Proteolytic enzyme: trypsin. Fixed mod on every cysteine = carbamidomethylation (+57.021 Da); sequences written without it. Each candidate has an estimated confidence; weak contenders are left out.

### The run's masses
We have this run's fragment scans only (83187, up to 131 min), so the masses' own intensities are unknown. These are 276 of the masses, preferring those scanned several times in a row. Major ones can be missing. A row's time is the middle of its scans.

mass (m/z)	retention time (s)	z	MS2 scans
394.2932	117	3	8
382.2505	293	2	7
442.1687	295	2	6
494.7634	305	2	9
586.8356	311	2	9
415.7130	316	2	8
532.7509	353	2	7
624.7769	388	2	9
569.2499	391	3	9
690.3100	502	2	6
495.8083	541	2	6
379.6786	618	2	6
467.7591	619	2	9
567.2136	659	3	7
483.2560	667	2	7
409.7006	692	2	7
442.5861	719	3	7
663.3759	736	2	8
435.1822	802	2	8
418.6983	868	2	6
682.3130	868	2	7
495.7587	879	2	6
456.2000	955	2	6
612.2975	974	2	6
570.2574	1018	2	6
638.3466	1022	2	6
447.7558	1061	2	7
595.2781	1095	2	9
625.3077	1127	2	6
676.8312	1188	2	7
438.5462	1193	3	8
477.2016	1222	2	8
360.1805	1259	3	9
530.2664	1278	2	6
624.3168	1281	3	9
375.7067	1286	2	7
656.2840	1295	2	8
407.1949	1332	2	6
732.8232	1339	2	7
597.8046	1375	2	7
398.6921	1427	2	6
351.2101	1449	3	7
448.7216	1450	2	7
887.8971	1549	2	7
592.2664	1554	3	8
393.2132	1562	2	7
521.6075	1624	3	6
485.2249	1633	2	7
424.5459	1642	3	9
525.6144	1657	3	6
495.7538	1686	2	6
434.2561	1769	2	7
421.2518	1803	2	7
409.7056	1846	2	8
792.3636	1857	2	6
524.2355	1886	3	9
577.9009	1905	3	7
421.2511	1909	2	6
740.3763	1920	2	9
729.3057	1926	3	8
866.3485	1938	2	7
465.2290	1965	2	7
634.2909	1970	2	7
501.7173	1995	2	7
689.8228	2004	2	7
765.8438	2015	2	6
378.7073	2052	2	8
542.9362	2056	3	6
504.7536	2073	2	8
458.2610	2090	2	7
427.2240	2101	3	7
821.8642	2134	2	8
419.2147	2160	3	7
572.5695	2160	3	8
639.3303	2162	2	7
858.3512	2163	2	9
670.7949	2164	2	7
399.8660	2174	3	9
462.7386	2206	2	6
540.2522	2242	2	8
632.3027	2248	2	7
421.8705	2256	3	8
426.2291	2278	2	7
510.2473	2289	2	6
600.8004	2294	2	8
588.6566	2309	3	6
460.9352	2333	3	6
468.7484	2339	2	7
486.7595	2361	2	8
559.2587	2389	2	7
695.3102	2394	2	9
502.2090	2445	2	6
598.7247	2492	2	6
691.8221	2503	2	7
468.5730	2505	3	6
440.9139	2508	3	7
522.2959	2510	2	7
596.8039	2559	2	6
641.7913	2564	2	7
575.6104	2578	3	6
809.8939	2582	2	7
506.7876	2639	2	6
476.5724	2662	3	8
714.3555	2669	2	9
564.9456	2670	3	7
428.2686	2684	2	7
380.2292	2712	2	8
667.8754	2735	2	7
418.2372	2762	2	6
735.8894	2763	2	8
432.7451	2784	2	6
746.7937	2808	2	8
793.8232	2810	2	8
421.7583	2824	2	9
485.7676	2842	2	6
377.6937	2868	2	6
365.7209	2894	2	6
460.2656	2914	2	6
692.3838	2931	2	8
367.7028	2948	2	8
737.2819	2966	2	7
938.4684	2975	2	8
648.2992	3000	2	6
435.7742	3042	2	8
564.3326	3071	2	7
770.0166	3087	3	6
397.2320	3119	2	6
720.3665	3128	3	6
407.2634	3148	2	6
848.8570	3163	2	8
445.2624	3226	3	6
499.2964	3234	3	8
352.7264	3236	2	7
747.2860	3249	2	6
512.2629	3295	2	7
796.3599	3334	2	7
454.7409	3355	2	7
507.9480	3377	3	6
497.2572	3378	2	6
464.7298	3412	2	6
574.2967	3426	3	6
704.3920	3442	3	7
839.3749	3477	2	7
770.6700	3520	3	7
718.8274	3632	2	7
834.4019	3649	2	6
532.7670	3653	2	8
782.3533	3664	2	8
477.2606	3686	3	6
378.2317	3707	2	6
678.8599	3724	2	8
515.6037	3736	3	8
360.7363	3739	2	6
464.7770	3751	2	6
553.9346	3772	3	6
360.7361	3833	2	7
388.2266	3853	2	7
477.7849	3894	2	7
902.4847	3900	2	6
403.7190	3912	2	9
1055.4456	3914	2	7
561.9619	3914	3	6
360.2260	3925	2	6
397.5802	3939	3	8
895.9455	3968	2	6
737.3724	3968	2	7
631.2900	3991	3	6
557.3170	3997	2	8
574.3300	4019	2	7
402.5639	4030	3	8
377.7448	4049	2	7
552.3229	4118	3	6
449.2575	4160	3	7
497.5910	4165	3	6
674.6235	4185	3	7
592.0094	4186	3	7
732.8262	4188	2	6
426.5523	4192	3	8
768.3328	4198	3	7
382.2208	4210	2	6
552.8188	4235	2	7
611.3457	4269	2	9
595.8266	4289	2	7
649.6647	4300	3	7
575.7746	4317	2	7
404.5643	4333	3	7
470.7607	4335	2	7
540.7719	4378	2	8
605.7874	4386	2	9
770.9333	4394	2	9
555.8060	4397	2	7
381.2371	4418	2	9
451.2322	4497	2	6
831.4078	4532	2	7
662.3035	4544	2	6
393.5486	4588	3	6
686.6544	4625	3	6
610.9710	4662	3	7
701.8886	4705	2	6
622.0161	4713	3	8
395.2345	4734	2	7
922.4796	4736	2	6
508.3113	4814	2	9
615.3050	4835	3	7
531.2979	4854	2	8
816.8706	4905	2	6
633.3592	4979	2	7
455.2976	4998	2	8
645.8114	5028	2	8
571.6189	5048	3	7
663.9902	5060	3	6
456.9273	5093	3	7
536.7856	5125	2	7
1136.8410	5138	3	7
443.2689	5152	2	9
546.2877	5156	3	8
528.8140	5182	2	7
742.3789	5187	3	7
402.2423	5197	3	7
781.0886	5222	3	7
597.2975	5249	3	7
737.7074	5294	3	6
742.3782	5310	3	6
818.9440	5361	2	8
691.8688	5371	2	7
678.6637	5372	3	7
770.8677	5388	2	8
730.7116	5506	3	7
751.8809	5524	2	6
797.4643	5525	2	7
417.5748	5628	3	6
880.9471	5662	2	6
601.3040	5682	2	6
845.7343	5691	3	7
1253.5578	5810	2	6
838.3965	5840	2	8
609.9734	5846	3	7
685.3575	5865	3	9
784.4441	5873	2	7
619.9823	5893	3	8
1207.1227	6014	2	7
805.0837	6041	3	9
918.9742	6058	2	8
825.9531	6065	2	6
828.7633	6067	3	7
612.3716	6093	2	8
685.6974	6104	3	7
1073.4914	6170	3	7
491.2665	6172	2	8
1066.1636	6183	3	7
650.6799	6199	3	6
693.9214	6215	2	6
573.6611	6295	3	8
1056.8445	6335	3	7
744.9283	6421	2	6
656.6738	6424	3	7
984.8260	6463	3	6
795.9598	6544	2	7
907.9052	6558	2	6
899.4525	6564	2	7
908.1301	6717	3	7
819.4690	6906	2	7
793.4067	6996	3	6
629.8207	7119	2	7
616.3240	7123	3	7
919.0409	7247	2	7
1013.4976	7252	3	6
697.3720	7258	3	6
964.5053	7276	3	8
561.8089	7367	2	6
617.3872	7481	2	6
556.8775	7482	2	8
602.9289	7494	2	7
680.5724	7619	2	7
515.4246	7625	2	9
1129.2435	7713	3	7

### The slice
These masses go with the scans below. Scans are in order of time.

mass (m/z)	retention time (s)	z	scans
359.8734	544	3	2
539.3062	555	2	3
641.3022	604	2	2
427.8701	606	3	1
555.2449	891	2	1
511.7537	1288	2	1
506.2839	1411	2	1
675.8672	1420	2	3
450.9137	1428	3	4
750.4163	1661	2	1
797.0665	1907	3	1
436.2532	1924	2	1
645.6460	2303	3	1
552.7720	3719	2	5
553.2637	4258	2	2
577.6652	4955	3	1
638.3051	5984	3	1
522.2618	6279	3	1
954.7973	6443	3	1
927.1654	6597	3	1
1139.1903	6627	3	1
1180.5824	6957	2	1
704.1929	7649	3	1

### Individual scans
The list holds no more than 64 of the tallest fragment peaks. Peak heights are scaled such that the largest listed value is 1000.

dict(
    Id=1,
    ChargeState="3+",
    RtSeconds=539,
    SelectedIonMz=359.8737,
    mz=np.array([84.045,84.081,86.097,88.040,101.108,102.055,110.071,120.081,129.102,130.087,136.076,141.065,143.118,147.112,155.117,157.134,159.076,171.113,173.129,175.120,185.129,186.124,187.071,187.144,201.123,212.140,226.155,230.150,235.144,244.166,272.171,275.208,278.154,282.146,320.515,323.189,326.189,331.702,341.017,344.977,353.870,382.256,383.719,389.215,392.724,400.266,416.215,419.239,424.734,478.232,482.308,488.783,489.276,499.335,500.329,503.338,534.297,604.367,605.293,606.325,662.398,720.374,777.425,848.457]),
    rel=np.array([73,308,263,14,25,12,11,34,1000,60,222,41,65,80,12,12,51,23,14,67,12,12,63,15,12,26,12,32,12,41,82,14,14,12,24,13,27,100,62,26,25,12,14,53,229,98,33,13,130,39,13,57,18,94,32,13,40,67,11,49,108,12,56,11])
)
Ions assigned:
147.11 y(1)+
244.17 y(2)+
400.27 y(3)+
499.34 y(4)+
662.40 y(5)+
331.70 y(5)++
777.43 y(6)+
389.22 y(6)++
848.46 y(7)+
424.73 y(7)++
488.78 y(8)++
326.19 y(8)+++
230.15 b(2)+
416.22 b(4)+
129.10 y(1)-H2O+
130.09 y(1)-NH3+
226.16 y(2)-H2O+
382.26 y(3)-H2O+
482.31 y(4)-NH3+
323.19 y(5)-NH3++
212.14 b(2)-H2O+
353.87 precursor-H2O+++
419.24 internal YVR
478.23 internal KADY
84.08 K-NH3 immonium
88.04 D immonium
101.11 K immonium
136.08 Y immonium
Likeliest peptide: TKADYVRPK
How sure: secure

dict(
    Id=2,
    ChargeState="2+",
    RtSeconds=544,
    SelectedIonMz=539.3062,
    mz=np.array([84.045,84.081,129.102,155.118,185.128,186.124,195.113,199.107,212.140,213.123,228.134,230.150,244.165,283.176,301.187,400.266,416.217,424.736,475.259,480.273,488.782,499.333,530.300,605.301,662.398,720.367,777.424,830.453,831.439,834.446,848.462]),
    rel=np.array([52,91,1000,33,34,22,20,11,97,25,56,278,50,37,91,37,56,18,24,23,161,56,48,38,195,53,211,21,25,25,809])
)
The same neutral mass as scan 1, at another charge and at about the same time. Recurring here: scan 1's y(2)+, y(3)+, y(4)+, y(5)+, y(6)+, y(7)+, y(7)++ and y(8)++.
Ions assigned:
244.17 y(2)+
400.27 y(3)+
499.33 y(4)+
662.40 y(5)+
777.42 y(6)+
848.46 y(7)+
424.74 y(7)++
488.78 y(8)++
230.15 b(2)+
301.19 b(3)+
416.22 b(4)+
834.45 b(7)+
129.10 y(1)-H2O+
830.45 y(7)-H2O+
831.44 y(7)-NH3+
480.27 y(8)-NH3++
212.14 b(2)-H2O+
213.12 b(2)-NH3+
283.18 b(3)-H2O+
530.30 precursor-H2O++
84.08 K-NH3 immonium
Likeliest peptide: TKADYVRPK
How sure: secure

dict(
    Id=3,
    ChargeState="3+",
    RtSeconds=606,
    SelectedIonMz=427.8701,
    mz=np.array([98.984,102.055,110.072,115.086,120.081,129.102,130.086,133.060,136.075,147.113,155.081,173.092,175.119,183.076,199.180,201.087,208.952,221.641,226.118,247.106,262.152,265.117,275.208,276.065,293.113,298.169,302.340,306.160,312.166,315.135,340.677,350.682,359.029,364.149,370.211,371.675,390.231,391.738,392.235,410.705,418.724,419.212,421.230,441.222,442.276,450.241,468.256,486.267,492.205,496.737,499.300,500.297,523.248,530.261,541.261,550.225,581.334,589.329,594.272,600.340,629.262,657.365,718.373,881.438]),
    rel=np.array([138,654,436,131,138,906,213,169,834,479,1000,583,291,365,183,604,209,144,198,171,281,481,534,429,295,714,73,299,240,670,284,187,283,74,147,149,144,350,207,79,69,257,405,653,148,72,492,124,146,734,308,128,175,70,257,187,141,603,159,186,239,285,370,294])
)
Ions assigned:
147.11 y(1)+
275.21 y(2)+
390.23 y(3)+
589.33 y(5)+
718.37 y(6)+
881.44 y(7)+
441.22 y(7)++
541.26 y(9)++
201.09 b(2)+
129.10 y(1)-H2O+
130.09 y(1)-NH3+
350.68 y(6)-H2O++
496.74 y(8)-H2O++
183.08 b(2)-H2O+
102.06 a(1)+
173.09 a(2)+
364.15 internal AEY
492.21 internal YEAQ
136.08 Y immonium
Likeliest peptide: EAAEYEAQDKK
How sure: secure

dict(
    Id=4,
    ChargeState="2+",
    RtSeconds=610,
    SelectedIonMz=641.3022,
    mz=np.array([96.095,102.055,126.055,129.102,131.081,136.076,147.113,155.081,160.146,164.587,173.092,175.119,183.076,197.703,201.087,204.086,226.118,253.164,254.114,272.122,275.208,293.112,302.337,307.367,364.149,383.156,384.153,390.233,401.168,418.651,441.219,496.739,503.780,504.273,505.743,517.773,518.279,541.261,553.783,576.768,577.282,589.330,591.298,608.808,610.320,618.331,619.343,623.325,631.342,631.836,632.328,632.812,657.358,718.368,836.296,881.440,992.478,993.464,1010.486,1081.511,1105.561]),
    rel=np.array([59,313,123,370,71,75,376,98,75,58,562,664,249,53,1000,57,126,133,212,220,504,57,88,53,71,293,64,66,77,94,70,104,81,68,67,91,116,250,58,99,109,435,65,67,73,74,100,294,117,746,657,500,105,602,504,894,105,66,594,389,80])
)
Same neutral mass as scan 3, at another charge and at about the same time. Shared peaks include that scan's y(1)+, y(2)+, y(3)+, y(5)+, y(6)+, y(7)+, y(7)++ and y(9)++.
Ions assigned:
147.11 y(1)+
275.21 y(2)+
390.23 y(3)+
589.33 y(5)+
718.37 y(6)+
881.44 y(7)+
441.22 y(7)++
1010.49 y(8)+
505.74 y(8)++
1081.51 y(9)+
541.26 y(9)++
201.09 b(2)+
272.12 b(3)+
401.17 b(4)+
129.10 y(1)-H2O+
992.48 y(8)-H2O+
993.46 y(8)-NH3+
496.74 y(8)-H2O++
183.08 b(2)-H2O+
254.11 b(3)-H2O+
383.16 b(4)-H2O+
102.06 a(1)+
173.09 a(2)+
293.11 internal EY
364.15 internal AEY
136.08 Y immonium
Likeliest peptide: EAAEYEAQDKK
How sure: secure

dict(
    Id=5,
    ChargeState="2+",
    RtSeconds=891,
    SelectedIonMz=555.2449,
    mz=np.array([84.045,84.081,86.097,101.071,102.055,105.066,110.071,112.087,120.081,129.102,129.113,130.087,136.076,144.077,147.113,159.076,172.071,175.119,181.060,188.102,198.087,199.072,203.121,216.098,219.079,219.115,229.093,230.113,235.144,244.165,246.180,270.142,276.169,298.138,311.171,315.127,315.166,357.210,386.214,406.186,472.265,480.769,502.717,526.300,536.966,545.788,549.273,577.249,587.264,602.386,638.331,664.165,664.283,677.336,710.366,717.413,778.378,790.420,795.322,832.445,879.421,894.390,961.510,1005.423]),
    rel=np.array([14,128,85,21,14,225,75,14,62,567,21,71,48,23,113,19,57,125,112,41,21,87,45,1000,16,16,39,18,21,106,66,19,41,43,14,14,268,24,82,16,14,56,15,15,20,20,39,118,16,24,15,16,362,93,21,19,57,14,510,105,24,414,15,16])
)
Ions assigned:
175.12 y(1)+
406.19 y(3)+
577.25 y(5)+
664.28 y(6)+
795.32 y(7)+
894.39 y(8)+
216.10 b(2)+
315.17 b(3)+
1005.42 y(9)-NH3+
502.72 y(9)-H2O++
198.09 b(2)-H2O+
199.07 b(2)-NH3+
298.14 b(3)-NH3+
188.10 a(2)+
144.08 internal GN-CO
172.07 internal GN
219.08 internal MS
84.05 Q-NH3 immonium
101.07 Q immonium
112.09 R-NH3 immonium
129.11 R immonium
Likeliest peptide: SQVMSGNACR
How sure: secure

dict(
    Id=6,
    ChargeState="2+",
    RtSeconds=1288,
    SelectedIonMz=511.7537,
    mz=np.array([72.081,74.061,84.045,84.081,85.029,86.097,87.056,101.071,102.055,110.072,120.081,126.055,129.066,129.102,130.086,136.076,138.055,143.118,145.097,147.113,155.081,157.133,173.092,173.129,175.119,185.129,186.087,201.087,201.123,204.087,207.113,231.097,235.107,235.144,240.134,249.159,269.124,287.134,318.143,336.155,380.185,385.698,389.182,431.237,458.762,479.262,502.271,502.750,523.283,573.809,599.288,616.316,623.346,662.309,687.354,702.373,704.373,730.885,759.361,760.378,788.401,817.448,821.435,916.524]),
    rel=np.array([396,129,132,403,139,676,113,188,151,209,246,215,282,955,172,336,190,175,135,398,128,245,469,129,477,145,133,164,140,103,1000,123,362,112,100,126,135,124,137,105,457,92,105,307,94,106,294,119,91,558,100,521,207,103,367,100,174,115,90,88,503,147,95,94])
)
Ions assigned:
175.12 y(1)+
431.24 y(4)+
502.27 y(5)+
616.32 y(6)+
687.35 y(7)+
788.40 y(8)+
235.11 b(2)+
336.16 b(3)+
599.29 y(6)-NH3+
385.70 y(8)-H2O++
318.14 b(3)-H2O+
389.18 b(4)-H2O+
207.11 a(2)+
502.75 precursor-H2O++
74.06 T immonium
84.05 Q-NH3 immonium
87.06 N immonium
101.07 Q immonium
120.08 F immonium
Likeliest peptide: SFTANAGQAR
How sure: secure
Probable co-eluting peptide: AGGTVTEVEEAGKKR, 3+, precursor 511.27. Ions: b(2)+ 129.07, b(3)+ 186.09, b(4)+ 287.13, y(7)+ 817.45, y(8)+ 916.52

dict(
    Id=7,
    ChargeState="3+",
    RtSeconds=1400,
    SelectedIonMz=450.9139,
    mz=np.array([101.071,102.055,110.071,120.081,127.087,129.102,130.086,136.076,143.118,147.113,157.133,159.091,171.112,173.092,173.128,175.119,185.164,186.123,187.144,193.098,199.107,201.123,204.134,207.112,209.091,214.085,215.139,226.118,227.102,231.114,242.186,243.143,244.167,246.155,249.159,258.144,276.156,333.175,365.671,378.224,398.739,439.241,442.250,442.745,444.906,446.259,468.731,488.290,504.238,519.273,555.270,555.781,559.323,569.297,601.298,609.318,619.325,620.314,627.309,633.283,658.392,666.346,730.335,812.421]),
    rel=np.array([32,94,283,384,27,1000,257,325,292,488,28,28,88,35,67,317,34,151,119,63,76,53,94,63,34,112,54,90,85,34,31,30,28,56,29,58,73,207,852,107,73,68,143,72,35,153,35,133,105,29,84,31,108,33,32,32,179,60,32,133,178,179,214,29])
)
Ions assigned:
147.11 y(1)+
276.16 y(2)+
333.18 y(3)+
446.26 y(4)+
609.32 y(5)+
666.35 y(6)+
555.27 y(10)++
619.33 y(11)++
242.19 b(2)+
129.10 y(1)-H2O+
130.09 y(1)-NH3+
258.14 y(2)-H2O+
444.91 precursor-H2O+++
102.06 E immonium
136.08 Y immonium
Likeliest peptide: LKKDAEGYLGEK
How sure: secure

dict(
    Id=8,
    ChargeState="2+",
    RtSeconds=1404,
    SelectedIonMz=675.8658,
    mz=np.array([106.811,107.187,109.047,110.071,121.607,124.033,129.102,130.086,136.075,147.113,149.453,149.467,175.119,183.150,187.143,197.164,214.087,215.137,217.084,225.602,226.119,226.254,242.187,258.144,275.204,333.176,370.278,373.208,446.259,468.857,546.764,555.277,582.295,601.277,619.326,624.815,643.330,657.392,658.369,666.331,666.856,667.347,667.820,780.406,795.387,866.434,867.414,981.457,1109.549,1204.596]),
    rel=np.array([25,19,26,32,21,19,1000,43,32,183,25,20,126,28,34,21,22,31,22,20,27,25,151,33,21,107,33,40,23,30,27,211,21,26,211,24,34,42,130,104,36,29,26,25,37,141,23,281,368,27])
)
Same neutral mass as scan 7, at another charge and at about the same time. Shared peaks include that scan's b(2)+, y(1)+, y(3)+, y(4)+, y(10)++ and y(11)++.
Ions assigned:
147.11 y(1)+
333.18 y(3)+
446.26 y(4)+
795.39 y(7)+
866.43 y(8)+
981.46 y(9)+
1109.55 y(10)+
555.28 y(10)++
619.33 y(11)++
242.19 b(2)+
370.28 b(3)+
129.10 y(1)-H2O+
130.09 y(1)-NH3+
258.14 y(2)-H2O+
546.76 y(10)-NH3++
666.86 precursor-H2O++
667.35 precursor-NH3++
136.08 Y immonium
Likeliest peptide: LKKDAEGYLGEK
How sure: secure

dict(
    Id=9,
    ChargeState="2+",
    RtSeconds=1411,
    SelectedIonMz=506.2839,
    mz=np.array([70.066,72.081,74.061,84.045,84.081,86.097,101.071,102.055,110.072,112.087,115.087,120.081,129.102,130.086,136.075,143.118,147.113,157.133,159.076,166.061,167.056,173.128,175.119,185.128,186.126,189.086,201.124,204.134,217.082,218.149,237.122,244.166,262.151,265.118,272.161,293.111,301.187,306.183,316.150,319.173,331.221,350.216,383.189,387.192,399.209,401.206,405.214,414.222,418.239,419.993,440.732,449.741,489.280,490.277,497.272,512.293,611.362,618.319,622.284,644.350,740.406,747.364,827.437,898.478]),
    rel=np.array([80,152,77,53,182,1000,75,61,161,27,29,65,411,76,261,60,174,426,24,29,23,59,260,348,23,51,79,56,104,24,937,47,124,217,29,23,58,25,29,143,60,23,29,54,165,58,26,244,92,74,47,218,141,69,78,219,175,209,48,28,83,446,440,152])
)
Ions assigned:
175.12 y(1)+
262.15 y(2)+
399.21 y(3)+
512.29 y(4)+
611.36 y(5)+
306.18 y(5)++
740.41 y(6)+
827.44 y(7)+
414.22 y(7)++
898.48 y(8)+
449.74 y(8)++
185.13 b(2)+
272.16 b(3)+
401.21 b(4)+
405.21 y(7)-H2O++
440.73 y(8)-H2O++
383.19 b(4)-H2O+
157.13 a(2)+
244.17 a(3)+
497.27 precursor-H2O++
159.08 internal AS
189.09 internal SE-CO
217.08 internal SE
316.15 internal SEV
350.22 internal VLH
72.08 V immonium
84.05 E-H2O immonium
86.10 L/I immonium
102.06 E immonium
110.07 H immonium
112.09 R-NH3 immonium
Likeliest peptide: IASEVLHSR
How sure: secure

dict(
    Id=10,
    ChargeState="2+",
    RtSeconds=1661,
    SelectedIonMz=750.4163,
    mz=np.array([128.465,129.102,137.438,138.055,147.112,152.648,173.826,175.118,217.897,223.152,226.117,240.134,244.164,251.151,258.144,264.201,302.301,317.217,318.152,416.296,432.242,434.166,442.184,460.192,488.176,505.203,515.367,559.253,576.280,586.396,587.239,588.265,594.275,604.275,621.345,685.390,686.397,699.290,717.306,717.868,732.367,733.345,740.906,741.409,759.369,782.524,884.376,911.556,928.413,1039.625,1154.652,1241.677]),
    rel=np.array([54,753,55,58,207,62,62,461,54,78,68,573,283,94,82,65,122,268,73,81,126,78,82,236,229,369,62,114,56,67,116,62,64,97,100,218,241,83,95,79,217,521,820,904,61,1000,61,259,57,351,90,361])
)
Ions assigned:
175.12 y(1)+
416.30 y(3)+
515.37 y(4)+
586.40 y(5)+
782.52 y(7)+
911.56 y(8)+
1039.63 y(9)+
1154.65 y(10)+
1241.68 y(11)+
621.35 y(11)++
685.39 y(12)++
258.14 b(2)+
588.27 b(5)+
717.31 b(6)+
240.13 b(2)-H2O+
699.29 b(6)-H2O+
740.91 precursor-H2O++
741.41 precursor-NH3++
Likeliest peptide: EKSDQEPVAVLKR selected as M+1
How sure: secure

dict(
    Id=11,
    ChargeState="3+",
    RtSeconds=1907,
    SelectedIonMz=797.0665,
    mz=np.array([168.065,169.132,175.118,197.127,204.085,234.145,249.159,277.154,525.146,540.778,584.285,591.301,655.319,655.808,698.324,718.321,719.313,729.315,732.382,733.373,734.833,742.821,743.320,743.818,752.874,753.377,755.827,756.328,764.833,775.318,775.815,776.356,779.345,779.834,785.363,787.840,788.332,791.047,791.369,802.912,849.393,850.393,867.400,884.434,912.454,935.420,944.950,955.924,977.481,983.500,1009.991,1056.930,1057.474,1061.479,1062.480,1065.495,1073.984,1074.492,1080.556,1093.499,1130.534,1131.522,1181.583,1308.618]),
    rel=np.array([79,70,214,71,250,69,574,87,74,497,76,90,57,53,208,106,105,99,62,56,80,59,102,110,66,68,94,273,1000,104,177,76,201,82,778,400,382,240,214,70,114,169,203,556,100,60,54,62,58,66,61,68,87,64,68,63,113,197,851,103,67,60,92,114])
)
Ions assigned:
175.12 y(1)+
584.29 y(5)+
698.32 y(6)+
785.36 y(7)+
884.43 y(8)+
983.50 y(9)+
1080.56 y(10)+
540.78 y(10)++
1181.58 y(11)+
591.30 y(11)++
655.81 y(12)++
944.95 y(17)++
1073.98 y(19)++
1130.53 y(20)++
849.39 b(7)+
977.48 b(8)+
1308.62 b(11)+
752.87 b(13)++
867.40 y(8)-NH3+
1065.50 y(19)-NH3++
791.05 precursor-NH3+++
169.13 internal PV-CO
197.13 internal PV
753.38 b(13)++ M+1
850.39 b(7)+ M+1
1074.49 y(19)++ M+1
Likeliest peptide: KIEEDYAKTETPVVSNNSAHR selected as M+1
How sure: secure

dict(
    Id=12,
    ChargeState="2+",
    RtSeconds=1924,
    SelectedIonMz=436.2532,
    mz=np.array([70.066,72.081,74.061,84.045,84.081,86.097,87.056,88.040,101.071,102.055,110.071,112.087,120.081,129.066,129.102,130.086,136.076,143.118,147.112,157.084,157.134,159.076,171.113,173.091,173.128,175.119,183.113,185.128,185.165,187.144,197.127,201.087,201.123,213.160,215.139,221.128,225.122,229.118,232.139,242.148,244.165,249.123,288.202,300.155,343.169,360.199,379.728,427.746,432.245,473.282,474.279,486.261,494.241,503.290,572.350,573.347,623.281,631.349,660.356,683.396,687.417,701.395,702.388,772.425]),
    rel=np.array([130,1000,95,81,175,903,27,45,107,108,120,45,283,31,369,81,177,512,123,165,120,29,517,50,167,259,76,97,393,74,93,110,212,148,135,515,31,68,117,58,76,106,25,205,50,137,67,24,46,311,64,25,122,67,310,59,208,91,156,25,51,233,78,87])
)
Ions assigned:
175.12 y(1)+
232.14 y(2)+
360.20 y(3)+
473.28 y(4)+
572.35 y(5)+
701.40 y(6)+
772.43 y(7)+
171.11 b(2)+
300.16 b(3)+
343.17 y(3)-NH3+
143.12 a(2)+
173.09 internal AE-CO
185.17 internal VL-CO
201.09 internal AE
201.12 internal EV-CO
213.16 internal VL
229.12 internal EV
242.15 internal LQ
72.08 V immonium
84.05 E-H2O immonium
86.10 L/I immonium
101.07 Q immonium
102.06 E immonium
112.09 R-NH3 immonium
Likeliest peptide: VAEVLQGR
How sure: secure

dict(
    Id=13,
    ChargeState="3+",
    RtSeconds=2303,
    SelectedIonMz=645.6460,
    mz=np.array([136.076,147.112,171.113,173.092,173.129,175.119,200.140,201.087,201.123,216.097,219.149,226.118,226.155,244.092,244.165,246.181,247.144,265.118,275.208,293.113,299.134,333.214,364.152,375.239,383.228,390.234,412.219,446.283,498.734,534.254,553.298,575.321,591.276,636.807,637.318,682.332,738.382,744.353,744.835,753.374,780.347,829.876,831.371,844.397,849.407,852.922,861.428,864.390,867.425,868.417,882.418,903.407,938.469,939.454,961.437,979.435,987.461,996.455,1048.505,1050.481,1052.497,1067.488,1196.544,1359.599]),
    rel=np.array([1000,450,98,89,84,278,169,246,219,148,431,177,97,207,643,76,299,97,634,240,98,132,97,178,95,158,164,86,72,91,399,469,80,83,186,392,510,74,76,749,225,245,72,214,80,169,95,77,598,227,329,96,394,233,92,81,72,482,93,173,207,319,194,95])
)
Ions assigned:
147.11 y(1)+
275.21 y(2)+
390.23 y(3)+
553.30 y(4)+
682.33 y(5)+
753.37 y(6)+
882.42 y(7)+
996.46 y(8)+
498.73 y(8)++
1067.49 y(9)+
534.25 y(9)++
1196.54 y(10)+
1359.60 y(11)+
744.84 y(12)++
780.35 y(13)++
829.88 y(14)++
903.41 y(15)++
375.24 b(3)+
446.28 b(4)+
575.32 b(5)+
738.38 b(6)+
867.43 b(7)+
938.47 b(8)+
1052.50 b(9)+
591.28 b(10)++
979.44 y(8)-NH3+
1050.48 y(9)-NH3+
849.41 b(7)-H2O+
171.11 internal VA
173.09 internal AE-CO
201.09 internal AE
216.10 internal NE-CO
219.15 internal FV-CO
244.09 internal NE
247.14 internal FV
265.12 internal EY-CO
293.11 internal EY
364.15 internal AEY
136.08 Y immonium
Likeliest peptide: KFVAEYEANEAEYDKK selected as M+1
How sure: secure

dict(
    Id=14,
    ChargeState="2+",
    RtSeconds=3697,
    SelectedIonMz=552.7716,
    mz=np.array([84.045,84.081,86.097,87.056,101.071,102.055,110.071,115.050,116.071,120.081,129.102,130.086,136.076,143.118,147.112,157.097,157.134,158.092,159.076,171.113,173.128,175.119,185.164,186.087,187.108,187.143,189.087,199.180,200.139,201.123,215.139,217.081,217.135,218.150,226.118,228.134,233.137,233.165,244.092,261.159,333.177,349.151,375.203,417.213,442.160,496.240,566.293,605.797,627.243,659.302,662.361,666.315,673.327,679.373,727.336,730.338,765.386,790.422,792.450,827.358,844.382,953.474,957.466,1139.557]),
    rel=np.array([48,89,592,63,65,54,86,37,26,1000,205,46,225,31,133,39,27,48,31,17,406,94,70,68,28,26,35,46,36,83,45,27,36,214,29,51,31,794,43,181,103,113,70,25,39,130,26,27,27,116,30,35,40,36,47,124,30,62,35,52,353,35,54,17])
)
Ions assigned:
147.11 y(1)+
218.15 y(2)+
333.18 y(3)+
496.24 y(4)+
659.30 y(5)+
730.34 y(6)+
844.38 y(7)+
957.47 y(8)+
261.16 b(2)+
375.20 b(3)+
129.10 y(1)-H2O+
130.09 y(1)-NH3+
200.14 y(2)-H2O+
201.12 y(2)-NH3+
827.36 y(7)-NH3+
233.17 a(2)+
158.09 internal NA-CO
186.09 internal NA
228.13 internal LN
349.15 internal NAY
442.16 internal YYD
84.08 K-NH3 immonium
86.10 L/I immonium
87.06 N immonium
120.08 F immonium
136.08 Y immonium
Likeliest peptide: FLNAYYDAK
How sure: secure

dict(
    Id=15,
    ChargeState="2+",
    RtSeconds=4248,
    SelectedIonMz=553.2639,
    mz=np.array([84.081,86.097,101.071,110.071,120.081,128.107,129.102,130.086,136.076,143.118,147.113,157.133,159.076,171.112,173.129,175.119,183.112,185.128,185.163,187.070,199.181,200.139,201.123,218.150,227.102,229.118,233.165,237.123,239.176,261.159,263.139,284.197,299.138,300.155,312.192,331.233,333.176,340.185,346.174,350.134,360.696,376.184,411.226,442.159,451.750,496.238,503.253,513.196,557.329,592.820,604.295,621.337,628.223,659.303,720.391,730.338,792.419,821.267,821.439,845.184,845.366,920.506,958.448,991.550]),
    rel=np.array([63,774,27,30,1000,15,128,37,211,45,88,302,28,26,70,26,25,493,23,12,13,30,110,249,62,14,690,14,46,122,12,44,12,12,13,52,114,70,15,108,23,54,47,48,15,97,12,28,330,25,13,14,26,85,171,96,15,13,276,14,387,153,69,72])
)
Relative to scan 14, the neutral mass is about 0.98 Da heavier. Recurring here: scan 14's b(2)+, y(1)+, y(2)+, y(3)+, y(4)+, y(5)+ and y(6)+. Shifted by that mass: scan 14's b(3)+ to 376.18, y(7)+ to 845.37, y(8)+ to 958.45.
Ions assigned:
147.11 y(1)+
218.15 y(2)+
333.18 y(3)+
496.24 y(4)+
659.30 y(5)+
730.34 y(6)+
845.37 y(7)+
958.45 y(8)+
261.16 b(2)+
376.18 b(3)+
129.10 y(1)-H2O+
130.09 y(1)-NH3+
200.14 y(2)-H2O+
201.12 y(2)-NH3+
233.17 a(2)+
159.08 internal N(+0.98)A-CO
187.07 internal N(+0.98)A
229.12 internal LN(+0.98)
300.16 internal LN(+0.98)A
350.13 internal N(+0.98)AY
442.16 internal YYD
513.20 internal N(+0.98)AYY
84.08 K-NH3 immonium
86.10 L/I immonium
120.08 F immonium
136.08 Y immonium
Likeliest peptide: FLN(+0.98)AYYDAK
How sure: secure

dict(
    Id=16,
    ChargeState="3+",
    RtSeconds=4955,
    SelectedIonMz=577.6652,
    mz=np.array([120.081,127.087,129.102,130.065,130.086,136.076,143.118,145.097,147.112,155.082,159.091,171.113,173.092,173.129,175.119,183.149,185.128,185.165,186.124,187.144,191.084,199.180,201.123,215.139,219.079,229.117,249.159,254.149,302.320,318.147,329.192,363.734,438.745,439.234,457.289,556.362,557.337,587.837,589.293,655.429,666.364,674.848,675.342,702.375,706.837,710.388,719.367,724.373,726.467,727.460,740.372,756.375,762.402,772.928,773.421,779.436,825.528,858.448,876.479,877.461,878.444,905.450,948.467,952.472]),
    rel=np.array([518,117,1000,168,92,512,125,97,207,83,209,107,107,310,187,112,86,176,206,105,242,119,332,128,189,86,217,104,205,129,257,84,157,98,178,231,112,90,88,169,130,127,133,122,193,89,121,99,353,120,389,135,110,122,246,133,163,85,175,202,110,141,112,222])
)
Ions assigned:
175.12 y(1)+
329.19 y(3)+
457.29 y(4)+
556.36 y(5)+
655.43 y(6)+
726.47 y(7)+
363.73 y(7)++
825.53 y(8)+
587.84 y(10)++
772.93 y(14)++
186.12 b(2)+
719.37 b(7)+
905.45 b(8)+
877.46 a(8)+
136.08 Y immonium
159.09 W immonium
Likeliest peptide: GKGALEYWVAVVKPGR selected as M+1
How sure: secure

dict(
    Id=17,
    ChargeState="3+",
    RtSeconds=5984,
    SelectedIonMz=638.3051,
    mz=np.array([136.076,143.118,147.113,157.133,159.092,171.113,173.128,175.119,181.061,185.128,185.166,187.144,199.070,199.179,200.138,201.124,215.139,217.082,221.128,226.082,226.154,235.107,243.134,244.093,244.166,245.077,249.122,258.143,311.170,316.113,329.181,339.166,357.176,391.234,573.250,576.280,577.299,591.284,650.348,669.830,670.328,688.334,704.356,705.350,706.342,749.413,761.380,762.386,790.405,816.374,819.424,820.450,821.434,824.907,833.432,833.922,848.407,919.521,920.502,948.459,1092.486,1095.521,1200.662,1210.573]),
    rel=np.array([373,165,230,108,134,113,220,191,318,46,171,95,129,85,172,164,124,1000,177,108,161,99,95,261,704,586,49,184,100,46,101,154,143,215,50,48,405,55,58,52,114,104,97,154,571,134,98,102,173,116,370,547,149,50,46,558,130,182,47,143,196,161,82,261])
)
Ions assigned:
147.11 y(1)+
244.17 y(2)+
391.23 y(3)+
577.30 y(5)+
706.34 y(6)+
819.42 y(7)+
948.46 y(8)+
1210.57 y(10)+
669.83 y(11)++
705.35 y(12)++
790.41 y(14)++
833.92 y(15)++
245.08 b(2)+
573.25 b(6)+
816.37 b(8)+
1092.49 b(10)+
226.15 y(2)-H2O+
688.33 y(6)-H2O+
824.91 y(15)-H2O++
217.08 a(2)+
143.12 internal GL-CO
157.13 internal LA-CO
171.11 internal GL
185.13 internal LA
200.14 internal AK
215.14 internal EI-CO
243.13 internal EI
258.14 internal SGL
316.11 internal EGE
329.18 internal SGLA
670.33 y(11)++ M+1
Likeliest peptide: DESGLAKDFEIEGEFPK selected as M+2
How sure: secure

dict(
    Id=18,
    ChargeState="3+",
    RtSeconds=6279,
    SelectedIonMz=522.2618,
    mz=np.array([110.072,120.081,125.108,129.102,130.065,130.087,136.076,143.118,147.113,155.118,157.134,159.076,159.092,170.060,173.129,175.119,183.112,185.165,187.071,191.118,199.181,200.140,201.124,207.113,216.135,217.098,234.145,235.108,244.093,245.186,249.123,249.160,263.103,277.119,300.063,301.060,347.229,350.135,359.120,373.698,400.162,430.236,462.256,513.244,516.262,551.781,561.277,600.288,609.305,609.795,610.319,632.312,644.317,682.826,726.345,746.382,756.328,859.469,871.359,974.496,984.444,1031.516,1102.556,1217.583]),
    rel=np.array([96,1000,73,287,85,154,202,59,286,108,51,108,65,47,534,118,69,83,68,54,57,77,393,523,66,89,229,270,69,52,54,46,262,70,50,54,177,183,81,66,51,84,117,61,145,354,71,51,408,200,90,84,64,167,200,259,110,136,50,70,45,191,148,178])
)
Ions assigned:
147.11 y(1)+
234.15 y(2)+
347.23 y(3)+
462.26 y(4)+
746.38 y(6)+
373.70 y(6)++
859.47 y(7)+
430.24 y(7)++
974.50 y(8)+
1031.52 y(9)+
516.26 y(9)++
1102.56 y(10)+
551.78 y(10)++
1217.58 y(11)+
682.83 y(12)++
726.35 y(13)++
201.12 b(2)+
129.10 y(1)-H2O+
130.09 y(1)-NH3+
216.14 y(2)-H2O+
600.29 y(11)-H2O++
183.11 b(2)-H2O+
173.13 a(2)+
159.08 internal DA-CO
187.07 internal DA
207.11 internal SF-CO
217.10 internal SF-H2O
235.11 internal SF
244.09 internal DAG
263.10 internal FD
350.14 internal SFD
359.12 internal DAGD
400.16 internal HFD
513.24 internal DLHF
110.07 H immonium
120.08 F immonium
Likeliest peptide: LSFDAGDLHFDLSK
How sure: secure

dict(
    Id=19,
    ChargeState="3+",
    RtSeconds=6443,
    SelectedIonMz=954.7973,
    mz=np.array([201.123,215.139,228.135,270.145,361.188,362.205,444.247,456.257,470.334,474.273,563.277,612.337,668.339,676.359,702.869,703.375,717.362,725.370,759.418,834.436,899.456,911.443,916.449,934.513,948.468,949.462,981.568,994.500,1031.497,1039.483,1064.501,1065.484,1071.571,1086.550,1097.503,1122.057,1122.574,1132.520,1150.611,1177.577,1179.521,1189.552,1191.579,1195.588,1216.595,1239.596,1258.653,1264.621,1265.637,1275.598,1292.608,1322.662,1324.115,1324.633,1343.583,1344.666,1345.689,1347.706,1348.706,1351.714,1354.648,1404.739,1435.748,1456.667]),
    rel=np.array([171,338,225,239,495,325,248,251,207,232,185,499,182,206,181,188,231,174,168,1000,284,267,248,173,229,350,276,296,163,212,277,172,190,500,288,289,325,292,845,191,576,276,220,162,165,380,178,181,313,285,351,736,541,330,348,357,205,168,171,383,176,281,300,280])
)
Ions assigned:
1347.71 y(12)+
1404.74 y(13)+
702.87 y(13)++
759.42 y(14)++
1324.12 y(24)++
456.26 b(4)+
668.34 b(6)+
725.37 b(7)+
911.44 b(8)+
1097.50 b(10)+
1343.58 b(12)+
1456.67 b(13)+
948.47 precursor-NH3+++
703.38 y(13)++ M+1
1348.71 y(12)+ M+1
Likeliest peptide: RGEIPDGWEGMDIGPETEKLFADAVK selected as M+2
How sure: probable

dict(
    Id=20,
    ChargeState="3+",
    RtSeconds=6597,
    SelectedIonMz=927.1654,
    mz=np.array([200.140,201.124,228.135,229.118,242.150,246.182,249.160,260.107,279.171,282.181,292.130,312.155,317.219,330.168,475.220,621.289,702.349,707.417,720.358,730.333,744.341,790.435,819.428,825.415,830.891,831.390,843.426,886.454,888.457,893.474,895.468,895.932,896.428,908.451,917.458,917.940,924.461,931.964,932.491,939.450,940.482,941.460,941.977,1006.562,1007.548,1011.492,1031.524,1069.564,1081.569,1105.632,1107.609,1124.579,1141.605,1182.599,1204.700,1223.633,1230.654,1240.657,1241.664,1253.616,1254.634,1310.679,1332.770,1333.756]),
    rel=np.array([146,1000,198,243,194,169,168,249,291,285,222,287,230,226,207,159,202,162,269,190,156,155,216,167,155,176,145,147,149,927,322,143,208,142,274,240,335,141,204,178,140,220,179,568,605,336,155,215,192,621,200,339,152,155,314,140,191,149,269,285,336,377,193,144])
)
Ions assigned: no ion series assigned
Likeliest peptide: none found

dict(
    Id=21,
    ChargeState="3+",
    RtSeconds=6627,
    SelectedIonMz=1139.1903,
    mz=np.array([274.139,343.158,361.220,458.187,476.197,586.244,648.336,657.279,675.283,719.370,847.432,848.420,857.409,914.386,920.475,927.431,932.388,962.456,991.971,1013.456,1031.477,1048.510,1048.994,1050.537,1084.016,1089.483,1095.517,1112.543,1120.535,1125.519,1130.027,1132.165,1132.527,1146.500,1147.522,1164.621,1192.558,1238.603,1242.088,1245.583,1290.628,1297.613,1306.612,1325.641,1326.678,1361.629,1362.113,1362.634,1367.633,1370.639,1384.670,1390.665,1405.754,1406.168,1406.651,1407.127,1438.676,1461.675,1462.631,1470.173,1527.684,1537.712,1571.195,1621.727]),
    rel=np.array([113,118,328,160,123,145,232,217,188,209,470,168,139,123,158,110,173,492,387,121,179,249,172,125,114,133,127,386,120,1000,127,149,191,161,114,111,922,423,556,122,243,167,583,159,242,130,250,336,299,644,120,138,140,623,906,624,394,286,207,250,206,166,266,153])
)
Ions assigned:
361.22 y(3)+
648.34 y(6)+
719.37 y(7)+
847.43 y(8)+
962.46 y(9)+
1125.52 y(10)+
1238.60 y(11)+
1367.63 y(12)+
1438.68 y(13)+
991.97 y(17)++
1048.51 y(18)++
1084.02 y(19)++
1112.54 y(20)++
1192.56 y(21)++
1242.09 y(22)++
1306.61 y(23)++
1370.64 y(24)++
1406.17 y(25)++
1621.73 y(29)++
274.14 b(3)+
476.20 b(5)+
675.28 b(7)+
932.39 b(9)+
1031.48 b(10)+
1470.17 b(27)++
1527.68 b(28)++
1571.20 b(29)++
1297.61 y(23)-H2O++
1361.63 y(24)-H2O++
1362.11 y(24)-NH3++
343.16 b(4)-H2O+
458.19 b(5)-H2O+
586.24 b(6)-H2O+
657.28 b(7)-H2O+
914.39 b(9)-H2O+
1013.46 b(10)-H2O+
1461.68 b(27)-NH3++
Likeliest peptide: TATSDQAQEVCGAIRECVAEIYDQATADSVR selected as M+1
How sure: secure

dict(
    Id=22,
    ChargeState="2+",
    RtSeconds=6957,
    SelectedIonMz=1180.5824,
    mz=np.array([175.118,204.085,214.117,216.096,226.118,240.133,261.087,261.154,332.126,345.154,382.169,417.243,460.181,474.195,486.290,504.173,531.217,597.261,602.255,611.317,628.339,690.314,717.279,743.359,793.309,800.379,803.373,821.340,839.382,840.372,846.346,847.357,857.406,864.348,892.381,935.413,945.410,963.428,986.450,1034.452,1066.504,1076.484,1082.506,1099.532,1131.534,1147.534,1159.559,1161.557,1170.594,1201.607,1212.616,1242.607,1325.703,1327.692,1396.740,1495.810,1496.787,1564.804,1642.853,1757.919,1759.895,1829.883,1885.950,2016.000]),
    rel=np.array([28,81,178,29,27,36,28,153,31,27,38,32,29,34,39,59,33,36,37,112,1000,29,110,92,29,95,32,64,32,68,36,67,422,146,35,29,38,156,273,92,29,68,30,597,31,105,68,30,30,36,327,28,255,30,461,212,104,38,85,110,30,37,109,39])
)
Ions assigned:
261.15 y(2)+
417.24 y(4)+
628.34 y(6)+
743.36 y(7)+
800.38 y(8)+
857.41 y(9)+
986.45 y(10)+
1099.53 y(11)+
1212.62 y(12)+
1325.70 y(13)+
1396.74 y(14)+
1495.81 y(15)+
1642.85 y(16)+
1757.92 y(17)+
1885.95 y(19)+
214.12 b(3)+
345.15 b(4)+
474.20 b(5)+
531.22 b(6)+
602.26 b(7)+
717.28 b(8)+
864.35 b(9)+
963.43 b(10)+
1034.45 b(11)+
1147.53 b(12)+
611.32 y(6)-NH3+
839.38 y(9)-H2O+
840.37 y(9)-NH3+
1082.51 y(11)-NH3+
846.35 b(9)-H2O+
945.41 b(10)-H2O+
1242.61 b(13)-H2O+
261.09 internal ME
332.13 internal AME
Likeliest peptide: AAAMEGADFVALILEGGDPNGVNK selected as M+1
How sure: secure

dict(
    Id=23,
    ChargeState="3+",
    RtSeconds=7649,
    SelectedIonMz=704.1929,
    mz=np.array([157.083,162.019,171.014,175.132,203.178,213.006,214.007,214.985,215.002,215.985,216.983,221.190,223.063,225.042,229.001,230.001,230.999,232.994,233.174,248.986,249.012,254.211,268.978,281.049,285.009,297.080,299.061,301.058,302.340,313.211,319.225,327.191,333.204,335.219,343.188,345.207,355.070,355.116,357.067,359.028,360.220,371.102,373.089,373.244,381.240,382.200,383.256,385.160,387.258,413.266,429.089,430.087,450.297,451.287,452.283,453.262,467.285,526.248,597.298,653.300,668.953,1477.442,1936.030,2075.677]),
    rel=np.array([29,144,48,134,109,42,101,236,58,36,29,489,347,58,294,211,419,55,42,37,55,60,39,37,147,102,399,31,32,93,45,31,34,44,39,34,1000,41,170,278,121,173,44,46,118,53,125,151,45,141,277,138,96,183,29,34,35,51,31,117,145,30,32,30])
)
Ions assigned: no ion series assigned
Likeliest peptide: no confident match

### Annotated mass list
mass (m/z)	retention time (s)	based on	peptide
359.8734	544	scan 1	TKADYVRPK
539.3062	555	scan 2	TKADYVRPK
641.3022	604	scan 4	EAAEYEAQDKK
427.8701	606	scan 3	EAAEYEAQDKK
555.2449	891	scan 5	SQVMSGNACR
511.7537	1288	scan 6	SFTANAGQAR
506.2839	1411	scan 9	IASEVLHSR
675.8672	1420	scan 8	LKKDAEGYLGEK
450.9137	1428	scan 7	LKKDAEGYLGEK
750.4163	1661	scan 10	EKSDQEPVAVLKR selected as M+1
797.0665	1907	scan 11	KIEEDYAKTETPVVSNNSAHR selected as M+1
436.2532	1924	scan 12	VAEVLQGR
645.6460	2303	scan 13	KFVAEYEANEAEYDKK selected as M+1
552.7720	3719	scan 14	FLNAYYDAK
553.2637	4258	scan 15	FLN(+0.98)AYYDAK
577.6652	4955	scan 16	GKGALEYWVAVVKPGR selected as M+1
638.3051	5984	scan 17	DESGLAKDFEIEGEFPK selected as M+2
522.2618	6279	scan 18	LSFDAGDLHFDLSK
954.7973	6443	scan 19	RGEIPDGWEGMDIGPETEKLFADAVK selected as M+2
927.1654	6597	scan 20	unlabelled
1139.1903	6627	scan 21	TATSDQAQEVCGAIRECVAEIYDQATADSVR selected as M+1
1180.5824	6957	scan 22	AAAMEGADFVALILEGGDPNGVNK selected as M+1
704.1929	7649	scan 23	unlabelled